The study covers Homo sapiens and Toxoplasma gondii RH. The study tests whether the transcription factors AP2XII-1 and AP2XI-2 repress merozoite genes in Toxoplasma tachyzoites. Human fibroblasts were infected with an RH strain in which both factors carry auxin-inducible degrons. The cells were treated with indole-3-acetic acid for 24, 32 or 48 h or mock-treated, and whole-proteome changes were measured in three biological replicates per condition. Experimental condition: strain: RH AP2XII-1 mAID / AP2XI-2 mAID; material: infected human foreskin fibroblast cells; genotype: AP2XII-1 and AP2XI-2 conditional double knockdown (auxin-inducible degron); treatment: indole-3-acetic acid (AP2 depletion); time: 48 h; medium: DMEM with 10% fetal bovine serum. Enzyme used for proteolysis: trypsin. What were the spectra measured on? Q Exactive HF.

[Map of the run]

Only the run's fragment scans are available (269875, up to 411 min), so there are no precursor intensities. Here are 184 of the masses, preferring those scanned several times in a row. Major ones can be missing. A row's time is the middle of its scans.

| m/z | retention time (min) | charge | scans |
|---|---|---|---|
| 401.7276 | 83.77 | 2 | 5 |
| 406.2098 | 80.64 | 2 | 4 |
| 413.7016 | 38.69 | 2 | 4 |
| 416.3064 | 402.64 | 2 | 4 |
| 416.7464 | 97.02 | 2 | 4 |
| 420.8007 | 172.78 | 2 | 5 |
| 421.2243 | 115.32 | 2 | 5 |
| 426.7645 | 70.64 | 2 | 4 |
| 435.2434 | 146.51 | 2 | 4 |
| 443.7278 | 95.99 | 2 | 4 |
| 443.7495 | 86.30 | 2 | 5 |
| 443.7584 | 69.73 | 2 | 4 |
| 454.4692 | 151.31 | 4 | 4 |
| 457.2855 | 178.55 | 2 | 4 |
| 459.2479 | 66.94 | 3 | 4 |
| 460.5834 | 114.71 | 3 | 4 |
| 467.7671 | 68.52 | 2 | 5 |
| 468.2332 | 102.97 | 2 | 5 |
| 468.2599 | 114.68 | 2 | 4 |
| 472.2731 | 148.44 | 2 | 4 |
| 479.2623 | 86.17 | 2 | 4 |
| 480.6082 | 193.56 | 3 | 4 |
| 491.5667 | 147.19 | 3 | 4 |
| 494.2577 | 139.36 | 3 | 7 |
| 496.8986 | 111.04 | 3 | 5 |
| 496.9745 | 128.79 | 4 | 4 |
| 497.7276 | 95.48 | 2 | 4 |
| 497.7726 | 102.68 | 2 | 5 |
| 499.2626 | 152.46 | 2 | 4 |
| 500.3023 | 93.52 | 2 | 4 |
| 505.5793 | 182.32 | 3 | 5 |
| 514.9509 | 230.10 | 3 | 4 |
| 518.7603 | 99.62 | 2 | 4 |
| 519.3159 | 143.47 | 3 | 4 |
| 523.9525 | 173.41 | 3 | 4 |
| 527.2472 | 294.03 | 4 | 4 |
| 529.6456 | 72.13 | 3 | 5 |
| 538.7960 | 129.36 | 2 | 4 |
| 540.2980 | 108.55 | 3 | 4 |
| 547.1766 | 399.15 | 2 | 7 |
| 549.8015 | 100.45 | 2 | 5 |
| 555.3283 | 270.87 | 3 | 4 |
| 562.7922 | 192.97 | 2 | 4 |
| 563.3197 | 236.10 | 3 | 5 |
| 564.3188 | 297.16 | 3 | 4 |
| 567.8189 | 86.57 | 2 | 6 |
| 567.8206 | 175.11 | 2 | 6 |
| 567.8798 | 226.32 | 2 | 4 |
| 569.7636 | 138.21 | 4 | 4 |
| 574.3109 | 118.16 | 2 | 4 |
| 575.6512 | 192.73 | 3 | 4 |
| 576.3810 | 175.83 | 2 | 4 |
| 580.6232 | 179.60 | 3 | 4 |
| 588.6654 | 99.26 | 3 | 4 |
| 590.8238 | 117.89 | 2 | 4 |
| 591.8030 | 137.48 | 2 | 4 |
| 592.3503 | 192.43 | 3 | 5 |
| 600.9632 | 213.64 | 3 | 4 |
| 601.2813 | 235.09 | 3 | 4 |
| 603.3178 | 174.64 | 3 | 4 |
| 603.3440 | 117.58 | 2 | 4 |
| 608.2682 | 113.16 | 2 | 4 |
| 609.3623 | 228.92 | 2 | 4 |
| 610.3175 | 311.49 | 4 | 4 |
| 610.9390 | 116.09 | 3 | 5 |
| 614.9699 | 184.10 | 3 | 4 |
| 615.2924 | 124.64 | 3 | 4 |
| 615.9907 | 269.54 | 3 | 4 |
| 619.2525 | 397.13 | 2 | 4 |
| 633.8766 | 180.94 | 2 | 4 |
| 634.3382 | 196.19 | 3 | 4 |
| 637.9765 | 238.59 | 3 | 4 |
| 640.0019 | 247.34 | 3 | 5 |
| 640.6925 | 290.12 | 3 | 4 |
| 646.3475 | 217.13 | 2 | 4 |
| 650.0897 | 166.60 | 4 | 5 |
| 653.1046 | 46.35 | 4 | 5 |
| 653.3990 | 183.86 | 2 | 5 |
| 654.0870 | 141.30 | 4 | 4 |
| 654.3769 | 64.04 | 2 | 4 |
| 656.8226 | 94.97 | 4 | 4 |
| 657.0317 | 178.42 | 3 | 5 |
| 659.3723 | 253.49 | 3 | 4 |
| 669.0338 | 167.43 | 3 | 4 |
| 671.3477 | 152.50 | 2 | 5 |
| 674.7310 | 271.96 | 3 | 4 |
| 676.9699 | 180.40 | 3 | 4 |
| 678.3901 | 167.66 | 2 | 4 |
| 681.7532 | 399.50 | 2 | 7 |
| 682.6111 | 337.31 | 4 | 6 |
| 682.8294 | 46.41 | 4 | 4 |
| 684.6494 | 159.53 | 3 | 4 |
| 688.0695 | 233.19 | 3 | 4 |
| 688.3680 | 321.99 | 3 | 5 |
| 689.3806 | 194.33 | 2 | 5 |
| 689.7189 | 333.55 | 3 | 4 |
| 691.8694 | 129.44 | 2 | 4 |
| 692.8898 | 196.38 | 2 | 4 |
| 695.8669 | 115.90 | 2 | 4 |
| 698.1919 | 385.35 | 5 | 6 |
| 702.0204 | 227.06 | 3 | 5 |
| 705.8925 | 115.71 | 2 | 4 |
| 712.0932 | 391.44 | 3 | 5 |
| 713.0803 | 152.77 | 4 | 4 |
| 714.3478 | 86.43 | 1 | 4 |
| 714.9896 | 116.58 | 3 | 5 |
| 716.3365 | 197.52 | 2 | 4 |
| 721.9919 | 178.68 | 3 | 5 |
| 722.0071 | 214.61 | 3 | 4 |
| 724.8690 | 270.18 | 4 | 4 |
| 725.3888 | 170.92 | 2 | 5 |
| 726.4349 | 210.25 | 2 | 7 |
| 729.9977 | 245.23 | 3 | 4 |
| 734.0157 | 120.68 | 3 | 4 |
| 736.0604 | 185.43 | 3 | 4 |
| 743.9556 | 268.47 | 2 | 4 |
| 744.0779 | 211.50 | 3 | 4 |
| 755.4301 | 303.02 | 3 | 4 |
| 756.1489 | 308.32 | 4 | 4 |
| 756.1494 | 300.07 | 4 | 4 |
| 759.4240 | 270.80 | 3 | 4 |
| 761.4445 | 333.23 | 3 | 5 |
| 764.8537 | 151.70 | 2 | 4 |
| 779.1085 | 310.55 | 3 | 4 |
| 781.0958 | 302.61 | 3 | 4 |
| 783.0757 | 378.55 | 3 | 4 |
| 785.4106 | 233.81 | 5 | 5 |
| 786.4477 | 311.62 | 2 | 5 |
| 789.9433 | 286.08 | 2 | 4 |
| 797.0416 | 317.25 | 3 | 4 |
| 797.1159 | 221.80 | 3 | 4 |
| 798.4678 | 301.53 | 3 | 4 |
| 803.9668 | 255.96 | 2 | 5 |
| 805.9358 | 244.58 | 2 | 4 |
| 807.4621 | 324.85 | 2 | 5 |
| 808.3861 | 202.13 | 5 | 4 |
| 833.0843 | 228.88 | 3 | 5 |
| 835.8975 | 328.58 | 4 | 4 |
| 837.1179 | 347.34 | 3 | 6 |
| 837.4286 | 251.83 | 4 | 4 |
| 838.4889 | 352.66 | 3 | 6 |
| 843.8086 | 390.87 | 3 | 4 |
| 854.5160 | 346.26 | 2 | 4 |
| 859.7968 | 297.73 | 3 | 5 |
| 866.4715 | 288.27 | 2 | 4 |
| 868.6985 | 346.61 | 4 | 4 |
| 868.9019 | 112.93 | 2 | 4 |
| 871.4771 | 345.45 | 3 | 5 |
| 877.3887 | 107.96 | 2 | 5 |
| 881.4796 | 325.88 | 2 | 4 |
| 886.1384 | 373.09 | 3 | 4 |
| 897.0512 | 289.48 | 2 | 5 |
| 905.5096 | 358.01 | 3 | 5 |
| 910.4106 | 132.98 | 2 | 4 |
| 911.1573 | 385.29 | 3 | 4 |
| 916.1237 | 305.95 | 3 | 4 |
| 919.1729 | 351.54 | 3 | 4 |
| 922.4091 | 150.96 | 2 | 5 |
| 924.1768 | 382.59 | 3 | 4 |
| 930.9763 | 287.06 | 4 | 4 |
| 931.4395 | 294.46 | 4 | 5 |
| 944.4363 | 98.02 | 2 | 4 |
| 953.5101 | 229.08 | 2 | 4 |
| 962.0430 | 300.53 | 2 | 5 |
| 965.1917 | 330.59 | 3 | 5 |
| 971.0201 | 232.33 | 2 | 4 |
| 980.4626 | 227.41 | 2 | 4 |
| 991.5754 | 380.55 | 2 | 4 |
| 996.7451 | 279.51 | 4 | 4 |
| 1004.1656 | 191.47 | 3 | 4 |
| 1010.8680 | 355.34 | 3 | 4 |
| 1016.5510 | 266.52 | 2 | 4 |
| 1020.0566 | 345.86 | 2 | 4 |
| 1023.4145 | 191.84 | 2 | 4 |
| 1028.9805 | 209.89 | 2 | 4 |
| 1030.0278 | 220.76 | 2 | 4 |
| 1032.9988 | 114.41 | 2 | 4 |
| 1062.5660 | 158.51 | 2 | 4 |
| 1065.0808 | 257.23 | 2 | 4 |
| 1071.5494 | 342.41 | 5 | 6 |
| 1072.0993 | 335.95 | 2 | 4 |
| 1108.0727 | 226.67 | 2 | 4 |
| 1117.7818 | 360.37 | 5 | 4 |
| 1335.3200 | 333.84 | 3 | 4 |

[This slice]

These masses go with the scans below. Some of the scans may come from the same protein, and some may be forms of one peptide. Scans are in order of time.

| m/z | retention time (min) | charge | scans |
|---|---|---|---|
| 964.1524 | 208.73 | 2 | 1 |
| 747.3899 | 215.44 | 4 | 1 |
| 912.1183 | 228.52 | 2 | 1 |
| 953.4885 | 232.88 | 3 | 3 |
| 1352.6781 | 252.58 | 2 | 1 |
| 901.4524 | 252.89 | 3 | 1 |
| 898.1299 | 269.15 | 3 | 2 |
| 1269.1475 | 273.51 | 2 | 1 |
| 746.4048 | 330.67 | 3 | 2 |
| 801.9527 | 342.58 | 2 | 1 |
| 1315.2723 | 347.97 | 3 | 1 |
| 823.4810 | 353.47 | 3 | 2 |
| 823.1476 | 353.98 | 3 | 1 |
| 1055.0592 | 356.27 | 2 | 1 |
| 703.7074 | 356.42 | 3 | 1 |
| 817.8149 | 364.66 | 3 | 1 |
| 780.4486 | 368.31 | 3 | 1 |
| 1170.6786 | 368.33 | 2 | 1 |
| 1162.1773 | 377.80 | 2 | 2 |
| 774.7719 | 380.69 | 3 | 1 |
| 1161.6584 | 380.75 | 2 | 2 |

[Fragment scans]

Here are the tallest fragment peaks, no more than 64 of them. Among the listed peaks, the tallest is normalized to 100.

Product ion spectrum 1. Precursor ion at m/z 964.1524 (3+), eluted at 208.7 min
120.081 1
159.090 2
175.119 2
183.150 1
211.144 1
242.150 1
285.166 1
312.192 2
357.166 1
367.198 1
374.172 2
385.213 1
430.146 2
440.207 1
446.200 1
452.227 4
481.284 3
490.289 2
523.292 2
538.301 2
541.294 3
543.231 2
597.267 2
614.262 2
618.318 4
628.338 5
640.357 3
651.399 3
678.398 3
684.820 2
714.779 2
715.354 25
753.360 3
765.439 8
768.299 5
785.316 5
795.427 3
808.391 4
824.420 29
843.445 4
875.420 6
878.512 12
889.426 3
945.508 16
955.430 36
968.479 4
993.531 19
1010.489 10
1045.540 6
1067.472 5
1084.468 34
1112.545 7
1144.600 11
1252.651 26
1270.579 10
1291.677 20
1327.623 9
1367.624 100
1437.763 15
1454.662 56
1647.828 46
Peaks accounted for: 175.119 (y1+), 452.227 (y3+), 785.316 (y5+), 955.430 (y7+), 1084.468 (y8+), 1270.579 (y10+), 1367.624 (y11+), 1454.662 (y12+), 285.166 (b2+), 481.284 (b4+), 538.301 (b5+), 651.399 (b6+), 765.439 (b7+), 878.512 (b8+), 490.289 (b9++), 1252.651 (b12+), 768.299 (y5-NH3+), 618.318 (b12-NH3++), 159.090 (immonium W)
Best candidate: RQPVGLNLTTGDALSPSVEGIW[Dioxidation]DNYR - fairly high
Protein: Putative TCP-1 chaperonin (BN1205_009820, B9PVE9, Toxoplasma gondii)

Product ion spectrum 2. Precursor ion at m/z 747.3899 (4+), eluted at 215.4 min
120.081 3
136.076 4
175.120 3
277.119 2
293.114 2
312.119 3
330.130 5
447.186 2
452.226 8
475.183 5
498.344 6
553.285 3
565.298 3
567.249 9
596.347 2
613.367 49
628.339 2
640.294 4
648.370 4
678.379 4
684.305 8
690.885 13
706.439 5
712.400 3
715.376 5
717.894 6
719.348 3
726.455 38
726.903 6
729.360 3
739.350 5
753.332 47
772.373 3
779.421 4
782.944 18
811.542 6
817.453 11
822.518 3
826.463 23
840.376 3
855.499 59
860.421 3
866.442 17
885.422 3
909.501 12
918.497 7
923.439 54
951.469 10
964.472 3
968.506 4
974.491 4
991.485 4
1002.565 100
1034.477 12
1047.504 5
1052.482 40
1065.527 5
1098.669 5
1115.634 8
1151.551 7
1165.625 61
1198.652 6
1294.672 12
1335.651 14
Peaks accounted for: 175.120 (y1+), 452.226 (y3+), 567.249 (y4+), 753.332 (y5+), 923.439 (y7+), 1052.482 (y8+), 1151.551 (y9+), 1335.651 (y11+), 1047.504 (y19++), 690.885 (b13++), 782.944 (b15++), 826.463 (b16++), 918.497 (b18++), 1034.477 (y8-H2O+), 596.347 (b11-NH3++), 717.894 (b14-NH3++), 817.453 (b16-H2O++), 909.501 (b18-H2O++), 136.076 (immonium Y)
Best candidate: KRQPVGLNLTTGDALSPSVEGIWDNYR - fairly high
Protein: Putative TCP-1 chaperonin (BN1205_009820, B9PVE9, Toxoplasma gondii)

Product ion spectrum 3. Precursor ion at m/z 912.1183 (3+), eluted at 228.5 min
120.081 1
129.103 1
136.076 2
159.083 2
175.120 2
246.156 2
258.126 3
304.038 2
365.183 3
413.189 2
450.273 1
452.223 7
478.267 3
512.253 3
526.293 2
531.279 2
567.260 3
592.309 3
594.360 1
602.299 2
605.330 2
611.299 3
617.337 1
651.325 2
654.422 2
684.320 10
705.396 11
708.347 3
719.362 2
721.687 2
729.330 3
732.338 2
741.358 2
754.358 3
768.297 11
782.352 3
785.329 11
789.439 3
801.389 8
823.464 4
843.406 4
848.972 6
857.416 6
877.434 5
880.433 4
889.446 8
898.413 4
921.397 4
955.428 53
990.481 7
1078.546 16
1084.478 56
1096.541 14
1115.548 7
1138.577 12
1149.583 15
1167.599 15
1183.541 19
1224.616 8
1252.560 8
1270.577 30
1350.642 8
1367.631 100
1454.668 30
Relative to scan 1, the neutral mass is about 156.10 Da lighter. Recurring here: that scan's y1+, y3+, y5+, y7+, y8+, y10+, y11+ and y12+.
Peaks accounted for: 175.120 (y1+), 452.223 (y3+), 567.260 (y4+), 785.329 (y5+), 898.413 (y6+), 955.428 (y7+), 1084.478 (y8+), 1183.541 (y9+), 1270.577 (y10+), 1367.631 (y11+), 684.320 (y11++), 1454.668 (y12+), 823.464 (b8+), 1167.599 (b12+), 768.297 (y5-NH3+), 1252.560 (y10-H2O+), 365.183 (b4-NH3+), 478.267 (b5-NH3+), 592.309 (b6-NH3+), 705.396 (b7-NH3+), 1078.546 (b11-H2O+), 1149.583 (b12-H2O+), 594.360 (internal-PVGLNL), 136.076 (immonium Y)
Best candidate: QPVGLNLTTGDALSPSVEGIW[Dioxidation]DNYR - fairly high
Protein: Putative TCP-1 chaperonin (BN1205_009820, B9PVE9, Toxoplasma gondii)

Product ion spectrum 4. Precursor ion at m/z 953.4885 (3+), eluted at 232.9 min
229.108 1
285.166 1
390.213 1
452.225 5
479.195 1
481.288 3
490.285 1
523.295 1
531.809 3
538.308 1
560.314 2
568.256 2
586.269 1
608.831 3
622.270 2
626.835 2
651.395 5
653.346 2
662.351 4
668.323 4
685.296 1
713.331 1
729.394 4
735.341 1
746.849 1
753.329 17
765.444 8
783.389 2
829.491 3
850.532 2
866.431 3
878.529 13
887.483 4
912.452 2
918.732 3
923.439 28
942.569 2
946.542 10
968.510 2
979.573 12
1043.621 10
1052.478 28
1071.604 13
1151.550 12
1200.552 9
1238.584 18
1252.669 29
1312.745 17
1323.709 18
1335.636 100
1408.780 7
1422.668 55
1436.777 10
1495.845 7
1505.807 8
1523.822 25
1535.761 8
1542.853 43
Against scan 1, the neutral mass is about 31.99 Da lighter. Shared peaks include that scan's b4+, b5+, b6+, b7+, b8+, b9++, b12+ and y3+. Shifted by that mass: scan 1's y5+ to 753.329, y7+ to 923.439, y8+ to 1052.478, y10+ to 1238.584, y11+ to 1335.636.
Peaks accounted for: 452.225 (y3+), 753.329 (y5+), 866.431 (y6+), 923.439 (y7+), 1052.478 (y8+), 1151.550 (y9+), 1238.584 (y10+), 1335.636 (y11+), 668.323 (y11++), 1422.668 (y12+), 1535.761 (y13+), 285.166 (b2+), 481.288 (b4+), 538.308 (b5+), 651.395 (b6+), 765.444 (b7+), 878.529 (b8+), 979.573 (b9+), 490.285 (b9++), 1252.669 (b12+), 626.835 (b12++), 1323.709 (b13+), 662.351 (b13++), 1436.777 (b14+), 1523.822 (b15+), 968.510 (b19++), 531.809 (b10-H2O++), 560.314 (b11-H2O++), 653.346 (b13-H2O++), 1505.807 (b15-H2O+), 850.532 (a8+)
Best candidate: RQPVGLNLTTGDALSPSVEGIWDNYR - high
Protein: Putative TCP-1 chaperonin (BN1205_009820, B9PVE9, Toxoplasma gondii)

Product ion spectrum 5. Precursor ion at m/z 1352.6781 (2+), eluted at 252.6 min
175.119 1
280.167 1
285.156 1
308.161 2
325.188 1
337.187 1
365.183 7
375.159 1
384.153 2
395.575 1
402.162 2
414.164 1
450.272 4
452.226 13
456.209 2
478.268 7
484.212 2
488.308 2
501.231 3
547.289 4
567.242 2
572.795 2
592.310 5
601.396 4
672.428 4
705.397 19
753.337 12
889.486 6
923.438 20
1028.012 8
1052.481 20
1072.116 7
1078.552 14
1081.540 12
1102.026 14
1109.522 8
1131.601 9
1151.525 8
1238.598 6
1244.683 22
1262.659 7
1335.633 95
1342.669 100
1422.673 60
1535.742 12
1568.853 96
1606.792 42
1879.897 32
Peaks accounted for: 175.119 (y1+), 452.226 (y3+), 753.337 (y5+), 923.438 (y7+), 1052.481 (y8+), 1238.598 (y10+), 1335.633 (y11+), 1422.673 (y12+), 1535.742 (y13+), 1606.792 (y14+), 1879.897 (y17+), 325.188 (b3+), 308.161 (b3-NH3+), 365.183 (b4-NH3+), 478.268 (b5-NH3+), 592.310 (b6-NH3+), 705.397 (b7-NH3+), 1078.552 (b11-H2O+), 1262.659 (b13-H2O+), 1342.669 (prec-H2O++), 285.156 (internal-GLN)
Best candidate: QPVGLNLTTGDALSPSVEGIWDNYR as its M+2 isotope - high
Protein: Putative TCP-1 chaperonin (BN1205_009820, B9PVE9, Toxoplasma gondii)

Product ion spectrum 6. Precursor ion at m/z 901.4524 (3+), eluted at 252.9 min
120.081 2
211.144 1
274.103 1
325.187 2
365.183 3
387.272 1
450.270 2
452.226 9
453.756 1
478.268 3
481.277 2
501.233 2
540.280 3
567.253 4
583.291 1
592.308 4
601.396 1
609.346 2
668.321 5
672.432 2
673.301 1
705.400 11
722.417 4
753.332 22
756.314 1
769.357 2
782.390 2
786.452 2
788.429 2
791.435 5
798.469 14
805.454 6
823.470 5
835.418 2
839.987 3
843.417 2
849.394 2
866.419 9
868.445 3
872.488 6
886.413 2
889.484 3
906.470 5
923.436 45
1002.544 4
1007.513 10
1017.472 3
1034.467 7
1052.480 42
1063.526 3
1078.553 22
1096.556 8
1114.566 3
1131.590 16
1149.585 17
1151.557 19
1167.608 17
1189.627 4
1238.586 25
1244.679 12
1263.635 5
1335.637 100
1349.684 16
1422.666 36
Relative to scan 3, the neutral mass is about 32.00 Da lighter. Shared peaks include that scan's b8+, b12+, y3+ and y4+. Moved by the same mass: scan 3's y5+ to 753.332, y6+ to 866.419, y7+ to 923.436, y8+ to 1052.480, y9+ to 1151.557.
Peaks accounted for: 452.226 (y3+), 567.253 (y4+), 753.332 (y5+), 866.419 (y6+), 923.436 (y7+), 1052.480 (y8+), 1151.557 (y9+), 1238.586 (y10+), 1335.637 (y11+), 668.321 (y11++), 1422.666 (y12+), 325.187 (b3+), 609.346 (b6+), 722.417 (b7+), 823.470 (b8+), 1096.556 (b11+), 1167.608 (b12+), 849.394 (y6-NH3+), 1034.467 (y8-H2O+), 365.183 (b4-NH3+), 478.268 (b5-NH3+), 592.308 (b6-NH3+), 705.400 (b7-NH3+), 805.454 (b8-H2O+), 1078.553 (b11-H2O+), 1149.585 (b12-H2O+), 274.103 (internal-TGD), 481.277 (internal-PVGLN)
Best candidate: QPVGLNLTTGDALSPSVEGIWDNYR - high
Protein: Putative TCP-1 chaperonin (BN1205_009820, B9PVE9, Toxoplasma gondii)

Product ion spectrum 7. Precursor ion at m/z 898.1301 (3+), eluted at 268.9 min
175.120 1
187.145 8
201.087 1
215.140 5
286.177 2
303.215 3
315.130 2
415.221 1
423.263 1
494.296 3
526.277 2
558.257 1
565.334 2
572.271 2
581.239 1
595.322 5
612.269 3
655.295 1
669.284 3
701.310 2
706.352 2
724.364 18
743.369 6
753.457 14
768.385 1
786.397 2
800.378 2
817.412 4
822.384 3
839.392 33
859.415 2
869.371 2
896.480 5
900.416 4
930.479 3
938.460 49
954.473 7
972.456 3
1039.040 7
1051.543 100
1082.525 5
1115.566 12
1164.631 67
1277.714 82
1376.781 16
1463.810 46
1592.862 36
Peaks accounted for: 175.120 (y1+), 303.215 (y2+), 595.322 (y4+), 724.364 (y5+), 839.392 (y6+), 938.460 (y7+), 1051.543 (y8+), 526.277 (y8++), 1164.631 (y9+), 1277.714 (y10+), 1376.781 (y11+), 1463.810 (y12+), 1592.862 (y13+), 896.480 (y15++), 1039.040 (y18++), 215.140 (b2+), 286.177 (b3+), 415.221 (b4+), 786.397 (b8+), 706.352 (y5-H2O+), 768.385 (b8-H2O+), 1082.525 (b11-H2O+), 187.145 (a2+), 201.087 (internal-AE), 315.130 (internal-AEN)
Best candidate: TLAENSGIDAQESVLILVDEYEKR - high
Protein: Putative TCP-1 chaperonin (BN1205_009820, B9PVE9, Toxoplasma gondii)

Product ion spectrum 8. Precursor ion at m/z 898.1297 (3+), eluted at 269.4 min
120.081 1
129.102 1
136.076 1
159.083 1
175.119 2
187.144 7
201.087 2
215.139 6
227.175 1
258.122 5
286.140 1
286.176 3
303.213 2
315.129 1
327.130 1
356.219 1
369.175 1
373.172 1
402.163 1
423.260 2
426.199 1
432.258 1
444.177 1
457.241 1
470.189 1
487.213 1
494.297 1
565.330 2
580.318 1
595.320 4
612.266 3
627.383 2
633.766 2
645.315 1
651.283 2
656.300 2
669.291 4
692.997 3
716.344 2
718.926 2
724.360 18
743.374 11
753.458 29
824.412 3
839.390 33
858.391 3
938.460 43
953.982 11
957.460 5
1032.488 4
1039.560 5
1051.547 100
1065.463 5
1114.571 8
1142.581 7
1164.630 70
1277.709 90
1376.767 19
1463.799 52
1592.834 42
The same precursor as scan 7. Recurring here: scan 7's y6+, y7+, y8+, y9+, y10+, y11+, y12+ and y13+.
Peaks accounted for: 175.119 (y1+), 303.213 (y2+), 432.258 (y3+), 595.320 (y4+), 724.360 (y5+), 839.390 (y6+), 938.460 (y7+), 1051.547 (y8+), 1164.630 (y9+), 1277.709 (y10+), 1376.767 (y11+), 1463.799 (y12+), 1592.834 (y13+), 953.982 (y16++), 215.139 (b2+), 286.176 (b3+), 187.144 (a2+), 201.087 (internal-AE), 227.175 (internal-LI), 286.140 (internal-GID), 315.129 (internal-AEN), 373.172 (internal-SGID), 402.163 (internal-AENS), 136.076 (immonium Y)
Best candidate: TLAENSGIDAQESVLILVDEYEKR - high
Protein: Putative TCP-1 chaperonin (BN1205_009820, B9PVE9, Toxoplasma gondii)

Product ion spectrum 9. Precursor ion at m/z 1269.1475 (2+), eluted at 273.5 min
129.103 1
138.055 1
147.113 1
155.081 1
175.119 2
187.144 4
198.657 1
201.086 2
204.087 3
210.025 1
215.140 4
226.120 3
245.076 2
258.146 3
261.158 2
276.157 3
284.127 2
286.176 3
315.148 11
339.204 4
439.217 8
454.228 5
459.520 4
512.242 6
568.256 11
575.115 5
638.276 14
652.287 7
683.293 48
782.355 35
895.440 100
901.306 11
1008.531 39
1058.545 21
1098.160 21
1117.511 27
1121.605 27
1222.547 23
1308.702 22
Peaks accounted for: 147.113 (y1+), 276.157 (y2+), 439.217 (y3+), 568.256 (y4+), 683.293 (y5+), 782.355 (y6+), 895.440 (y7+), 1008.531 (y8+), 1121.605 (y9+), 215.140 (b2+), 286.176 (b3+), 129.103 (y1-H2O+), 258.146 (y2-H2O+), 512.242 (b5-NH3+), 187.144 (a2+), 201.086 (internal-AE), 245.076 (internal-DE)
Best candidate: TLAENSGIDAQESVLILVDEYEK as its M+1 isotope - fairly high
Protein: Putative TCP-1 chaperonin (BN1205_009820, B9PVE9, Toxoplasma gondii)

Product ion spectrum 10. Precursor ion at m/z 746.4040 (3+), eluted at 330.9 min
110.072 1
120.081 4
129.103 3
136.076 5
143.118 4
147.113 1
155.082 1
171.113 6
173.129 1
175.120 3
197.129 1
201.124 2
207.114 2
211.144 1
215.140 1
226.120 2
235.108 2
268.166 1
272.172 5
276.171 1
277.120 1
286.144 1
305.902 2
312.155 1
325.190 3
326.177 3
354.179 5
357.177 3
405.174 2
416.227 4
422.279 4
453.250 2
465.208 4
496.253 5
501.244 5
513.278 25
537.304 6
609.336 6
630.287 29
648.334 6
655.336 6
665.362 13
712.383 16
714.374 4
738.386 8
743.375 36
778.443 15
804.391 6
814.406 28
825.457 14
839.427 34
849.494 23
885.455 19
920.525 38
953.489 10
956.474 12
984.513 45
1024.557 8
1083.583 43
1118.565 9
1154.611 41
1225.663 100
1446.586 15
Peaks accounted for: 147.113 (y1+), 422.279 (y3+), 537.304 (y4+), 665.362 (y5+), 778.443 (y6+), 849.494 (y7+), 920.525 (y8+), 1225.663 (y11+), 984.513 (y19++), 171.113 (b2+), 1083.583 (b12+), 1154.611 (b13+), 129.103 (y1-H2O+), 648.334 (y5-NH3+), 143.118 (a2+), 155.082 (internal-PG), 197.129 (internal-VP), 207.114 (internal-AY-CO), 226.120 (internal-PGA), 235.108 (internal-AY), 276.171 (internal-FK), 277.120 (internal-FE), 325.190 (internal-VPGA), 354.179 (internal-PGAGA), 357.177 (internal-LQD), 501.244 (internal-PGAGAF), 120.081 (immonium F), 136.076 (immonium Y)
Best candidate: AVVPGAGAFEIAAYAALQDFKK - high
Protein: Putative TCP-1 chaperonin (BN1205_009820, B9PVE9, Toxoplasma gondii)

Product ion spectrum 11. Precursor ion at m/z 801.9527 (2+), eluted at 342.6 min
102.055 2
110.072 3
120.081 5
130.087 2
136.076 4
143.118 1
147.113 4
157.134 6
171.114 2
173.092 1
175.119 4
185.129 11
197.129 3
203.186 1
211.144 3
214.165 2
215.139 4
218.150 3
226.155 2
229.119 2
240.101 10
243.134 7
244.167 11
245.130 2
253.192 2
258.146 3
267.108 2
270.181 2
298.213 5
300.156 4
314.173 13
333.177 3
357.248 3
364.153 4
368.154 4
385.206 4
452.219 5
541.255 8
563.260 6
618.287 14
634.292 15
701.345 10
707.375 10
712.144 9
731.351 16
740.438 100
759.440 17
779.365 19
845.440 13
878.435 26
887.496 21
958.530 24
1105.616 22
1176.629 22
Peaks accounted for: 147.113 (y1+), 244.167 (y2+), 357.248 (y3+), 759.440 (y7+), 887.496 (y8+), 958.530 (y9+), 1105.616 (y10+), 1176.629 (y11+), 185.129 (b2+), 298.213 (b3+), 130.087 (y1-NH3+), 226.155 (y2-H2O+), 157.134 (a2+), 314.173 (internal-AIE), 385.206 (internal-AIEA), 102.055 (immonium E), 120.081 (immonium F)
Best candidate: LAIEAFAQAMLSIPK - high
Protein: Putative TCP-1 chaperonin (BN1205_009820, B9PVE9, Toxoplasma gondii)

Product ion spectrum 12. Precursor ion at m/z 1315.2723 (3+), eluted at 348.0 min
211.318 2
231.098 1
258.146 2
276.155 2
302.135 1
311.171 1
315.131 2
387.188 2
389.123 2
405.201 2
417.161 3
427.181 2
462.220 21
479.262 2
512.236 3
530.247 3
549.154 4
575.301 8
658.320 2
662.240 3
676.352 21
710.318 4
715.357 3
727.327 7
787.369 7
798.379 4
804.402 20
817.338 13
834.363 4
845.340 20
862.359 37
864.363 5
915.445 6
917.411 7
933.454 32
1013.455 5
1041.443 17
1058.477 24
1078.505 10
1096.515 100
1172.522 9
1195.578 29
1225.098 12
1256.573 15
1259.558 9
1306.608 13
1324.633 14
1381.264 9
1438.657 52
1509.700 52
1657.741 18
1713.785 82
Peaks accounted for: 276.155 (y2+), 405.201 (y3+), 462.220 (y4+), 575.301 (y5+), 676.352 (y6+), 804.402 (y7+), 933.454 (y8+), 1096.515 (y9+), 1195.578 (y10+), 1438.657 (y12+), 1509.700 (y13+), 1713.785 (y15+), 862.359 (b8+), 1058.477 (b10+), 1172.522 (b11+), 1259.558 (b12+), 258.146 (y2-H2O+), 387.188 (y3-H2O+), 787.369 (y7-NH3+), 915.445 (y8-H2O+), 1078.505 (y9-H2O+), 1306.608 (y11-NH3+), 845.340 (b8-NH3+), 1041.443 (b10-NH3+), 834.363 (a8+), 231.098 (internal-TE), 302.135 (internal-SVD), 311.171 (internal-NPV), 315.131 (internal-ADQ), 389.123 (internal-C[Carbamidomethyl]GGN), 417.161 (internal-SVDD)
Best candidate: LSLC[Carbamidomethyl]C[Carbamidomethyl]GGNPVNSVDDLTEADLGFADQVYEQTLGEEK - fairly high
Protein: Putative TCP-1 chaperonin (BN1205_009820, B9PVE9, Toxoplasma gondii)

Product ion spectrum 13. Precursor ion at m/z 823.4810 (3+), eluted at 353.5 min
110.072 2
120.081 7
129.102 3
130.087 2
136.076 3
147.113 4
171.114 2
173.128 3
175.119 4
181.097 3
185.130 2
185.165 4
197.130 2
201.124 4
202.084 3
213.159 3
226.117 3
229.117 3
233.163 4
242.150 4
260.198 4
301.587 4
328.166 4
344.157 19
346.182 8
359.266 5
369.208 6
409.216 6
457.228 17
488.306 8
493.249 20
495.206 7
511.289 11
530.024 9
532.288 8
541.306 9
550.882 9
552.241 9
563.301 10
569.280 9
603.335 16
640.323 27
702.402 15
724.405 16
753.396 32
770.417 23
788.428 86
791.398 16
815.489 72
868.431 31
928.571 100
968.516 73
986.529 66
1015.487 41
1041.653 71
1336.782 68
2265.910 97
Peaks accounted for: 147.113 (y1+), 260.198 (y2+), 359.266 (y3+), 488.306 (y4+), 603.335 (y5+), 702.402 (y6+), 815.489 (y7+), 928.571 (y8+), 1041.653 (y9+), 788.428 (b7+), 986.529 (b9+), 770.417 (b14++), 129.102 (y1-H2O+), 130.087 (y1-NH3+), 968.516 (b9-H2O+), 541.306 (b10-H2O++), 173.128 (internal-LS-CO), 185.130 (internal-IA), 185.165 (internal-LV-CO), 201.124 (internal-LS), 213.159 (internal-LV), 229.117 (internal-EV), 242.150 (internal-QL), 457.228 (internal-LVDE), 511.289 (internal-PTLAQ)
Best candidate: KQM[Oxidation]LSIAPTLAQQLLLVDEVLK as its M+1 isotope - fairly high
Protein: Putative TCP-1 chaperonin (BN1205_009820, B9PVE9, Toxoplasma gondii)

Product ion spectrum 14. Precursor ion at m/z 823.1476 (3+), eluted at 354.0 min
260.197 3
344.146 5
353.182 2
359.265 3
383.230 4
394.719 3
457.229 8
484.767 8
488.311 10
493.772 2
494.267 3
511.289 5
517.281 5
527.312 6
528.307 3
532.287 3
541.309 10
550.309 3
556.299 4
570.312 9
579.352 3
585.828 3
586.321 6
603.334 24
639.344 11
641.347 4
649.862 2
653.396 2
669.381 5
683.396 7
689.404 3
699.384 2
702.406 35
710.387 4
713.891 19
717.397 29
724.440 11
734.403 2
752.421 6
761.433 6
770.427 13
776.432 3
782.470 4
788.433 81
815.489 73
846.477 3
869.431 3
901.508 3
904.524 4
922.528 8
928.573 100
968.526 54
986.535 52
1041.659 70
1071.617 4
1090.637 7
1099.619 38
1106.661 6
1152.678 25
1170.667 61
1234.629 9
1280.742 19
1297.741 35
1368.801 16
Peaks accounted for: 260.197 (y2+), 359.265 (y3+), 488.311 (y4+), 603.334 (y5+), 702.406 (y6+), 815.489 (y7+), 928.573 (y8+), 1041.659 (y9+), 1368.801 (y12+), 517.281 (b4+), 717.397 (b6+), 788.433 (b7+), 394.719 (b7++), 986.535 (b9+), 493.772 (b9++), 1099.619 (b10+), 550.309 (b10++), 1170.667 (b11+), 585.828 (b11++), 649.862 (b12++), 713.891 (b13++), 770.427 (b14++), 1152.678 (y10-NH3+), 1280.742 (y11-NH3+), 653.396 (b6-CH4SO+), 699.384 (b6-H2O+), 724.440 (b7-CH4SO+), 968.526 (b9-H2O+), 484.767 (b9-H2O++), 541.309 (b10-H2O++), 1106.661 (b11-CH4SO+), 641.347 (b12-NH3++), 761.433 (b14-H2O++), 689.404 (a6+), 1071.617 (a10+), 344.146 (internal-VDE), 383.230 (internal-IAPT), 457.229 (internal-LVDE), 511.289 (internal-PTLAQ), 639.344 (internal-PTLAQQ)
Best candidate: KQM[Oxidation]LSIAPTLAQQLLLVDEVLK - high
Protein: Putative TCP-1 chaperonin (BN1205_009820, B9PVE9, Toxoplasma gondii)

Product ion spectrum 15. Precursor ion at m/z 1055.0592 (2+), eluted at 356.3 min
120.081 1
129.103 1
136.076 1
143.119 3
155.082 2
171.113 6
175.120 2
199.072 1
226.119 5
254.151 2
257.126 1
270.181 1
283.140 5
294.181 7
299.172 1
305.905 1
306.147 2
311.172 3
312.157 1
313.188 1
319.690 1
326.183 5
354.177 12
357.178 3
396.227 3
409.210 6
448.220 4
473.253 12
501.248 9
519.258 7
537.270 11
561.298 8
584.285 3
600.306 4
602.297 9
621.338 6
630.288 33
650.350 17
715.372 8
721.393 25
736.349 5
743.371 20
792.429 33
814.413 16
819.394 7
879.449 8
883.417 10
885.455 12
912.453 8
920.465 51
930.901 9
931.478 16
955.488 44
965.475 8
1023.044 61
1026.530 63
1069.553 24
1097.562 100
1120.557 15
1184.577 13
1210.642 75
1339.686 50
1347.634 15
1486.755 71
Against scan 10, the neutral mass is about 128.09 Da lighter. The peaks in common include that scan's b2+. Shifted by that mass: that scan's y4+ to 409.210 (y3+ here), y5+ to 537.270 (y4+ here), y6+ to 650.350 (y5+ here), y7+ to 721.393 (y6+ here), y8+ to 792.429 (y7+ here).
Peaks accounted for: 294.181 (y2+), 409.210 (y3+), 537.270 (y4+), 650.350 (y5+), 721.393 (y6+), 792.429 (y7+), 955.488 (y8+), 1026.530 (y9+), 1097.562 (y10+), 1210.642 (y11+), 1339.686 (y12+), 1486.755 (y13+), 920.465 (y18++), 171.113 (b2+), 270.181 (b3+), 129.103 (y1-H2O+), 519.258 (y4-H2O+), 143.119 (a2+), 155.082 (internal-PG), 226.119 (internal-PGA), 254.151 (internal-VPG), 257.126 (internal-GAGA), 283.140 (internal-PGAG), 306.147 (internal-AAY), 313.188 (internal-ALQ), 354.177 (internal-PGAGA), 357.178 (internal-LQD), 501.248 (internal-PGAGAF), 120.081 (immonium F), 136.076 (immonium Y)
Best candidate: AVVPGAGAFEIAAYAALQDFK - high
Protein: Putative TCP-1 chaperonin (BN1205_009820, B9PVE9, Toxoplasma gondii)

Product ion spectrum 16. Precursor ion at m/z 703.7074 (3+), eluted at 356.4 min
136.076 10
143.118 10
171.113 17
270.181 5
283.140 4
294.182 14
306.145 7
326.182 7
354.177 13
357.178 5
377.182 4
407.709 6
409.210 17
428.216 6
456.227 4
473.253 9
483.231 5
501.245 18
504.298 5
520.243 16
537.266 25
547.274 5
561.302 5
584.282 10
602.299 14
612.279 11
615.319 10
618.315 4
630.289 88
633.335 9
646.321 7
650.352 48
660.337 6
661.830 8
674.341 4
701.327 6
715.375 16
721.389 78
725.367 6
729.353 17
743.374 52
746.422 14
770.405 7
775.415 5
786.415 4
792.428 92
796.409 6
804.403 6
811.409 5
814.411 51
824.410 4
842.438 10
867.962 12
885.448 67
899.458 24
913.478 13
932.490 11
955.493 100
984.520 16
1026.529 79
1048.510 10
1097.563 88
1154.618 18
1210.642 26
The same neutral mass as scan 15, at another charge and at about the same time. The peaks in common include that scan's y4+, y5+, y6+, y7+, y8+, y9+, y10+ and y11+.
Peaks accounted for: 294.182 (y2+), 409.210 (y3+), 537.266 (y4+), 650.352 (y5+), 721.389 (y6+), 792.428 (y7+), 955.493 (y8+), 1026.529 (y9+), 1097.563 (y10+), 1210.642 (y11+), 171.113 (b2+), 270.181 (b3+), 899.458 (b10+), 1154.618 (b13+), 520.243 (y4-NH3+), 633.335 (y5-NH3+), 661.830 (y12-NH3++), 143.118 (a2+), 283.140 (internal-PGAG), 306.145 (internal-AAY), 354.177 (internal-PGAGA), 357.178 (internal-LQD), 377.182 (internal-AAYA), 428.216 (internal-ALQD), 501.245 (internal-PGAGAF), 136.076 (immonium Y)
Best candidate: AVVPGAGAFEIAAYAALQDFK - high
Protein: Putative TCP-1 chaperonin (BN1205_009820, B9PVE9, Toxoplasma gondii)

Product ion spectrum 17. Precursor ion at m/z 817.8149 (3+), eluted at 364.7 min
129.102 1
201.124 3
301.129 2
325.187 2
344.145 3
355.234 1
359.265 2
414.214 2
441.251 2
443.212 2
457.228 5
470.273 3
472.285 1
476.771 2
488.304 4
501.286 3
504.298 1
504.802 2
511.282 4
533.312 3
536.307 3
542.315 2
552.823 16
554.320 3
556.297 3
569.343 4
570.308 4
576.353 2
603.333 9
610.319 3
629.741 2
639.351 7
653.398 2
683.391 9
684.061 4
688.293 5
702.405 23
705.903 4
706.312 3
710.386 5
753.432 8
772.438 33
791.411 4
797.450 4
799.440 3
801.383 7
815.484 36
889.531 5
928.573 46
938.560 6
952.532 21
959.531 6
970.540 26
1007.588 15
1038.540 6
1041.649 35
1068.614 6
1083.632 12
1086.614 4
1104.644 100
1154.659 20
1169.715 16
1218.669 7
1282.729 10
Relative to scan 14, the neutral mass is about 16.00 Da lighter. Recurring here: that scan's y3+, y4+, y5+, y6+, y7+, y8+ and y9+. Moved by the same mass, divided by the ion's charge: that scan's b4+ to 501.286, b7+ to 772.438, b9+ to 970.540, b10+ to 1083.632, b10++ to 542.315.
Peaks accounted for: 359.265 (y3+), 488.304 (y4+), 603.333 (y5+), 702.405 (y6+), 815.484 (y7+), 928.573 (y8+), 1041.649 (y9+), 1169.715 (y10+), 501.286 (b4+), 772.438 (b7+), 970.540 (b9+), 1083.632 (b10+), 542.315 (b10++), 1154.659 (b11+), 1282.729 (b12+), 705.903 (b13++), 129.102 (y1-H2O+), 576.353 (y10-H2O++), 570.308 (b5-H2O+), 683.391 (b6-H2O+), 952.532 (b9-H2O+), 476.771 (b9-H2O++), 533.312 (b10-H2O++), 753.432 (b14-H2O++), 201.124 (internal-LS), 344.145 (internal-VDE), 355.234 (internal-QLL), 443.212 (internal-VDEV), 457.228 (internal-LVDE)
Best candidate: KQMLSIAPTLAQQLLLVDEVLK - high
Protein: Putative TCP-1 chaperonin (BN1205_009820, B9PVE9, Toxoplasma gondii)

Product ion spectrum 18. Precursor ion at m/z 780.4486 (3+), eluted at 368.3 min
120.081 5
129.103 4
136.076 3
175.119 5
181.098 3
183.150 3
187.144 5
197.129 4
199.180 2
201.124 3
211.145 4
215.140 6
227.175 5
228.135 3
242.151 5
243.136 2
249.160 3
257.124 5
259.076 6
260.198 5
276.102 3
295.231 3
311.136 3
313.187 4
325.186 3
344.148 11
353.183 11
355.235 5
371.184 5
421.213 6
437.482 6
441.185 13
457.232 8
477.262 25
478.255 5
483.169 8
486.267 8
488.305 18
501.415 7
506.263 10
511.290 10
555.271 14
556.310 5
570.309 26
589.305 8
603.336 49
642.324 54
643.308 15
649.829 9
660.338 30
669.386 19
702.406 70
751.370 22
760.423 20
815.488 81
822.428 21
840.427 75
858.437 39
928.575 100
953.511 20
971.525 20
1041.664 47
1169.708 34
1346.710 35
Relative to scan 14, the neutral mass is about 128.10 Da lighter. Recurring here: that scan's y2+, y4+, y5+, y6+, y7+, y8+ and y9+. Moved by the same mass: that scan's b6+ to 589.305 (b5+ here), b7+ to 660.338 (b6+ here), b9+ to 858.437 (b8+ here), b10+ to 971.525 (b9+ here).
Peaks accounted for: 260.198 (y2+), 488.305 (y4+), 603.336 (y5+), 702.406 (y6+), 815.488 (y7+), 928.575 (y8+), 1041.664 (y9+), 1169.708 (y10+), 276.102 (b2+), 589.305 (b5+), 660.338 (b6+), 858.437 (b8+), 971.525 (b9+), 129.103 (y1-H2O+), 259.076 (b2-NH3+), 325.186 (b3-CH4SO+), 642.324 (b6-H2O+), 643.308 (b6-NH3+), 840.427 (b8-H2O+), 953.511 (b9-H2O+), 187.144 (internal-TL-CO), 197.129 (internal-TL-H2O), 199.180 (internal-LL-CO), 201.124 (internal-LS), 215.140 (internal-TL), 227.175 (internal-LL), 242.151 (internal-QL), 257.124 (internal-QQ), 313.187 (internal-LAQ), 344.148 (internal-VDE), 355.235 (internal-QLL), 457.232 (internal-LVDE), 511.290 (internal-PTLAQ)
Best candidate: QM[Oxidation]LSIAPTLAQQLLLVDEVLK - high
Protein: Putative TCP-1 chaperonin (BN1205_009820, B9PVE9, Toxoplasma gondii)

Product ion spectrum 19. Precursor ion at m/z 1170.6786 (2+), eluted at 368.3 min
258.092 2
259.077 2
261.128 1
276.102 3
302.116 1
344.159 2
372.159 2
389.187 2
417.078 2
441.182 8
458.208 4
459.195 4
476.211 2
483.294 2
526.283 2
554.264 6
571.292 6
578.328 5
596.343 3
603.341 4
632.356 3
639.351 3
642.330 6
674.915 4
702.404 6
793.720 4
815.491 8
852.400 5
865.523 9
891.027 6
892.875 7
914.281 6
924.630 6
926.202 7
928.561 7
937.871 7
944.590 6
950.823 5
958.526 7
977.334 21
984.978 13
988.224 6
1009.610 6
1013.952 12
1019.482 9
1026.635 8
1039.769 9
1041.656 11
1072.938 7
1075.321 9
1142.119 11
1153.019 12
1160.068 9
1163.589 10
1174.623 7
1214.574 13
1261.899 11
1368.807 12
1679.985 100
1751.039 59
Peaks accounted for: 603.341 (y5+), 702.404 (y6+), 815.491 (y7+), 928.561 (y8+), 1041.656 (y9+), 1368.807 (y12+), 1679.985 (y15+), 1751.039 (y16+), 276.102 (b2+), 389.187 (b3+), 476.211 (b4+), 258.092 (b2-H2O+), 259.077 (b2-NH3+), 372.159 (b3-NH3+), 458.208 (b4-H2O+), 459.195 (b4-NH3+), 571.292 (b5-H2O+), 596.343 (b6-CH4SO+), 642.330 (b6-H2O+), 261.128 (internal-M[Oxidation]L), 483.294 (internal-QQLL), 639.351 (internal-PTLAQQ)
Best candidate: QM[Oxidation]LSIAPTLAQQLLLVDEVLK as its M+1 isotope - high
Protein: Putative TCP-1 chaperonin (BN1205_009820, B9PVE9, Toxoplasma gondii)

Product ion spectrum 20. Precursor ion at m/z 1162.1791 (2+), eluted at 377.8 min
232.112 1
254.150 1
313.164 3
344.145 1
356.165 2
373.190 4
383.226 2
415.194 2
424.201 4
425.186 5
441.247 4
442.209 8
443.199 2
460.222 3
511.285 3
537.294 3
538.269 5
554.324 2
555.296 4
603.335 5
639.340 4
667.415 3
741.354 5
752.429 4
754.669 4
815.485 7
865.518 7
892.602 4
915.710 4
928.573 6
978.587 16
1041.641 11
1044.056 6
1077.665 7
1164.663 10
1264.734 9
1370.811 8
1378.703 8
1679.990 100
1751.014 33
Against scan 18, the neutral mass is about 15.98 Da lighter. Recurring here: that scan's y5+, y7+, y8+ and y9+.
Peaks accounted for: 603.335 (y5+), 815.485 (y7+), 928.573 (y8+), 1041.641 (y9+), 1679.990 (y15+), 1751.014 (y16+), 373.190 (b3+), 460.222 (b4+), 356.165 (b3-NH3+), 442.209 (b4-H2O+), 443.199 (b4-NH3+), 555.296 (b5-H2O+), 232.112 (a2+), 344.145 (internal-VDE), 383.226 (internal-IAPT), 441.247 (internal-LAQQ), 511.285 (internal-PTLAQ)
Best candidate: QMLSIAPTLAQQLLLVDEVLK - fairly high
Protein: Putative TCP-1 chaperonin (BN1205_009820, B9PVE9, Toxoplasma gondii)

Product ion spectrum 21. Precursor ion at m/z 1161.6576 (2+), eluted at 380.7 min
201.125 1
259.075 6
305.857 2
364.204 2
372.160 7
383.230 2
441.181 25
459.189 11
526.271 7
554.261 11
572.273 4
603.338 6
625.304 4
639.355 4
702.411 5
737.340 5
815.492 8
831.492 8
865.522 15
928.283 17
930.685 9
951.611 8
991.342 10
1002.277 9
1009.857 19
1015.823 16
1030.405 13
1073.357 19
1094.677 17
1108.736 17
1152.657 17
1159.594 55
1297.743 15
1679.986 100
Compared with scan 18, this peptide measures about 17.02 Da lighter. Recurring here: scan 18's y5+, y6+ and y7+. Shifted by that mass: that scan's b2+ to 259.075, b5+ to 572.273.
Peaks accounted for: 603.338 (y5+), 702.411 (y6+), 815.492 (y7+), 1679.986 (y15+), 259.075 (b2+), 372.160 (b3+), 459.189 (b4+), 572.273 (b5+), 831.492 (y15-H2O++), 441.181 (b4-H2O+), 554.261 (b5-H2O+), 625.304 (b6-H2O+), 1152.657 (prec-H2O++), 201.125 (internal-LS), 383.230 (internal-IAPT)
Best candidate: [Gln->pyro-Glu]-QM[Oxidation]LSIAPTLAQQLLLVDEVLK - fairly high
Protein: Putative TCP-1 chaperonin (BN1205_009820, B9PVE9, Toxoplasma gondii)

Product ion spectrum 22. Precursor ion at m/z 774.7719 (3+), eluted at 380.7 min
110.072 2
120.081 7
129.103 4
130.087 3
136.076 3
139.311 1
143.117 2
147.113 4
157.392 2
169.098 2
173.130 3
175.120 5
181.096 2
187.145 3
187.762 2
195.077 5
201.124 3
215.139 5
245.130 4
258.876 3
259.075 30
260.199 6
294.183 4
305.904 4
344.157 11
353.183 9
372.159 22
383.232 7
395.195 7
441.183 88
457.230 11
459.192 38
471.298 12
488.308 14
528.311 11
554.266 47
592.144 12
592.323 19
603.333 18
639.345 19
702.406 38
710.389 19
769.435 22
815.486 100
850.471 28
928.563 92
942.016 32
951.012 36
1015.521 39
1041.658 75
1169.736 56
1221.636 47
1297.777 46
The same neutral mass as scan 21, in a different charge state and at about the same time. The peaks in common include scan 21's b2+, b3+, b4+, y5+, y6+ and y7+.
Peaks accounted for: 147.113 (y1+), 260.199 (y2+), 488.308 (y4+), 603.333 (y5+), 702.406 (y6+), 815.486 (y7+), 928.563 (y8+), 1041.658 (y9+), 1297.777 (y11+), 259.075 (b2+), 372.159 (b3+), 459.192 (b4+), 129.103 (y1-H2O+), 130.087 (y1-NH3+), 195.077 (b2-CH4SO+), 395.195 (b4-CH4SO+), 441.183 (b4-H2O+), 554.266 (b5-H2O+), 169.098 (internal-AP), 173.130 (internal-LS-CO), 187.145 (internal-TL-CO), 201.124 (internal-LS), 215.139 (internal-TL), 383.232 (internal-IAPT), 457.230 (internal-LVDE), 639.345 (internal-PTLAQQ)
Best candidate: [Gln->pyro-Glu]-QM[Oxidation]LSIAPTLAQQLLLVDEVLK - high
Protein: Putative TCP-1 chaperonin (BN1205_009820, B9PVE9, Toxoplasma gondii)

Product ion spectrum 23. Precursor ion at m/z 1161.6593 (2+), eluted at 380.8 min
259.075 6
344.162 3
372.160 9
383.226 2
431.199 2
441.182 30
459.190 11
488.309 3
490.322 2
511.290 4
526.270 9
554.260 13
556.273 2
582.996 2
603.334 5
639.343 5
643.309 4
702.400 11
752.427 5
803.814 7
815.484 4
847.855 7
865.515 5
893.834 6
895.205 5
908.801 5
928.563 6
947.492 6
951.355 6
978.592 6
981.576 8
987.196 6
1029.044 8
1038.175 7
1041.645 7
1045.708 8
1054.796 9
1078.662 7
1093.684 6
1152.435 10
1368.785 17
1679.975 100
Same precursor as scan 21 and at about the same time. Shared peaks include that scan's b2+, b3+, b4+, y5+, y6+, y7+ and y15+.
Peaks accounted for: 488.309 (y4+), 603.334 (y5+), 702.400 (y6+), 815.484 (y7+), 928.563 (y8+), 1041.645 (y9+), 1368.785 (y12+), 1679.975 (y15+), 259.075 (b2+), 372.160 (b3+), 459.190 (b4+), 643.309 (b6+), 441.182 (b4-H2O+), 554.260 (b5-H2O+), 344.162 (a3+), 383.226 (internal-IAPT), 639.343 (internal-PTLAQQ)
Best candidate: [Gln->pyro-Glu]-QM[Oxidation]LSIAPTLAQQLLLVDEVLK - high
Protein: Putative TCP-1 chaperonin (BN1205_009820, B9PVE9, Toxoplasma gondii)

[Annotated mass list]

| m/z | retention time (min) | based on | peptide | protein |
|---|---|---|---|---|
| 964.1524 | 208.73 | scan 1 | RQPVGLNLTTGDALSPSVEGIW[Dioxidation]DNYR | Putative TCP-1 chaperonin (B9PVE9) |
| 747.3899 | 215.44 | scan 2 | KRQPVGLNLTTGDALSPSVEGIWDNYR | Putative TCP-1 chaperonin (B9PVE9) |
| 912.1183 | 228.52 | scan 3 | QPVGLNLTTGDALSPSVEGIW[Dioxidation]DNYR | Putative TCP-1 chaperonin (B9PVE9) |
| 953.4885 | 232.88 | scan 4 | RQPVGLNLTTGDALSPSVEGIWDNYR | Putative TCP-1 chaperonin (B9PVE9) |
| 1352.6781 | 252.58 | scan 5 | QPVGLNLTTGDALSPSVEGIWDNYR as its M+2 isotope | Putative TCP-1 chaperonin (B9PVE9) |
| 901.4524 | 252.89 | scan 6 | QPVGLNLTTGDALSPSVEGIWDNYR | Putative TCP-1 chaperonin (B9PVE9) |
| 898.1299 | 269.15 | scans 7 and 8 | TLAENSGIDAQESVLILVDEYEKR | Putative TCP-1 chaperonin (B9PVE9) |
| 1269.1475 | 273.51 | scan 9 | TLAENSGIDAQESVLILVDEYEK as its M+1 isotope | Putative TCP-1 chaperonin (B9PVE9) |
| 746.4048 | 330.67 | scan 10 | AVVPGAGAFEIAAYAALQDFKK | Putative TCP-1 chaperonin (B9PVE9) |
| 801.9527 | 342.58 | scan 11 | LAIEAFAQAMLSIPK | Putative TCP-1 chaperonin (B9PVE9) |
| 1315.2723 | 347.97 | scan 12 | LSLC[Carbamidomethyl]C[Carbamidomethyl]GGNPVNSVDDLTEADLGFADQVYEQTLGEEK | Putative TCP-1 chaperonin (B9PVE9) |
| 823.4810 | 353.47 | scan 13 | KQM[Oxidation]LSIAPTLAQQLLLVDEVLK as its M+1 isotope | Putative TCP-1 chaperonin (B9PVE9) |
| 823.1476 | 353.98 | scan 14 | KQM[Oxidation]LSIAPTLAQQLLLVDEVLK | Putative TCP-1 chaperonin (B9PVE9) |
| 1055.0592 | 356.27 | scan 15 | AVVPGAGAFEIAAYAALQDFK | Putative TCP-1 chaperonin (B9PVE9) |
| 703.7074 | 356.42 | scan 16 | AVVPGAGAFEIAAYAALQDFK | Putative TCP-1 chaperonin (B9PVE9) |
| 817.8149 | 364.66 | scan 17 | KQMLSIAPTLAQQLLLVDEVLK | Putative TCP-1 chaperonin (B9PVE9) |
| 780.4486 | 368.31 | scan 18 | QM[Oxidation]LSIAPTLAQQLLLVDEVLK | Putative TCP-1 chaperonin (B9PVE9) |
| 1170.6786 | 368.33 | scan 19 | QM[Oxidation]LSIAPTLAQQLLLVDEVLK as its M+1 isotope | Putative TCP-1 chaperonin (B9PVE9) |
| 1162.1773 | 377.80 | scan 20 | QMLSIAPTLAQQLLLVDEVLK | Putative TCP-1 chaperonin (B9PVE9) |
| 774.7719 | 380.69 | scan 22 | [Gln->pyro-Glu]-QM[Oxidation]LSIAPTLAQQLLLVDEVLK | Putative TCP-1 chaperonin (B9PVE9) |
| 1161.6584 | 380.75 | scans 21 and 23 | [Gln->pyro-Glu]-QM[Oxidation]LSIAPTLAQQLLLVDEVLK | Putative TCP-1 chaperonin (B9PVE9) |

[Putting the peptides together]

- Scans 1, 2, 3, 4, 5, 6, 7, 8, 9, 10, 11, 12, 13, 14, 15, 16, 17, 18, 19, 20, 21, 22 and 23: 11 peptides of Putative TCP-1 chaperonin (BN1205_009820, B9PVE9, Toxoplasma gondii). These scans cover residues 328-363, 410-431, 439-504 and 507-528 of its 537 residues.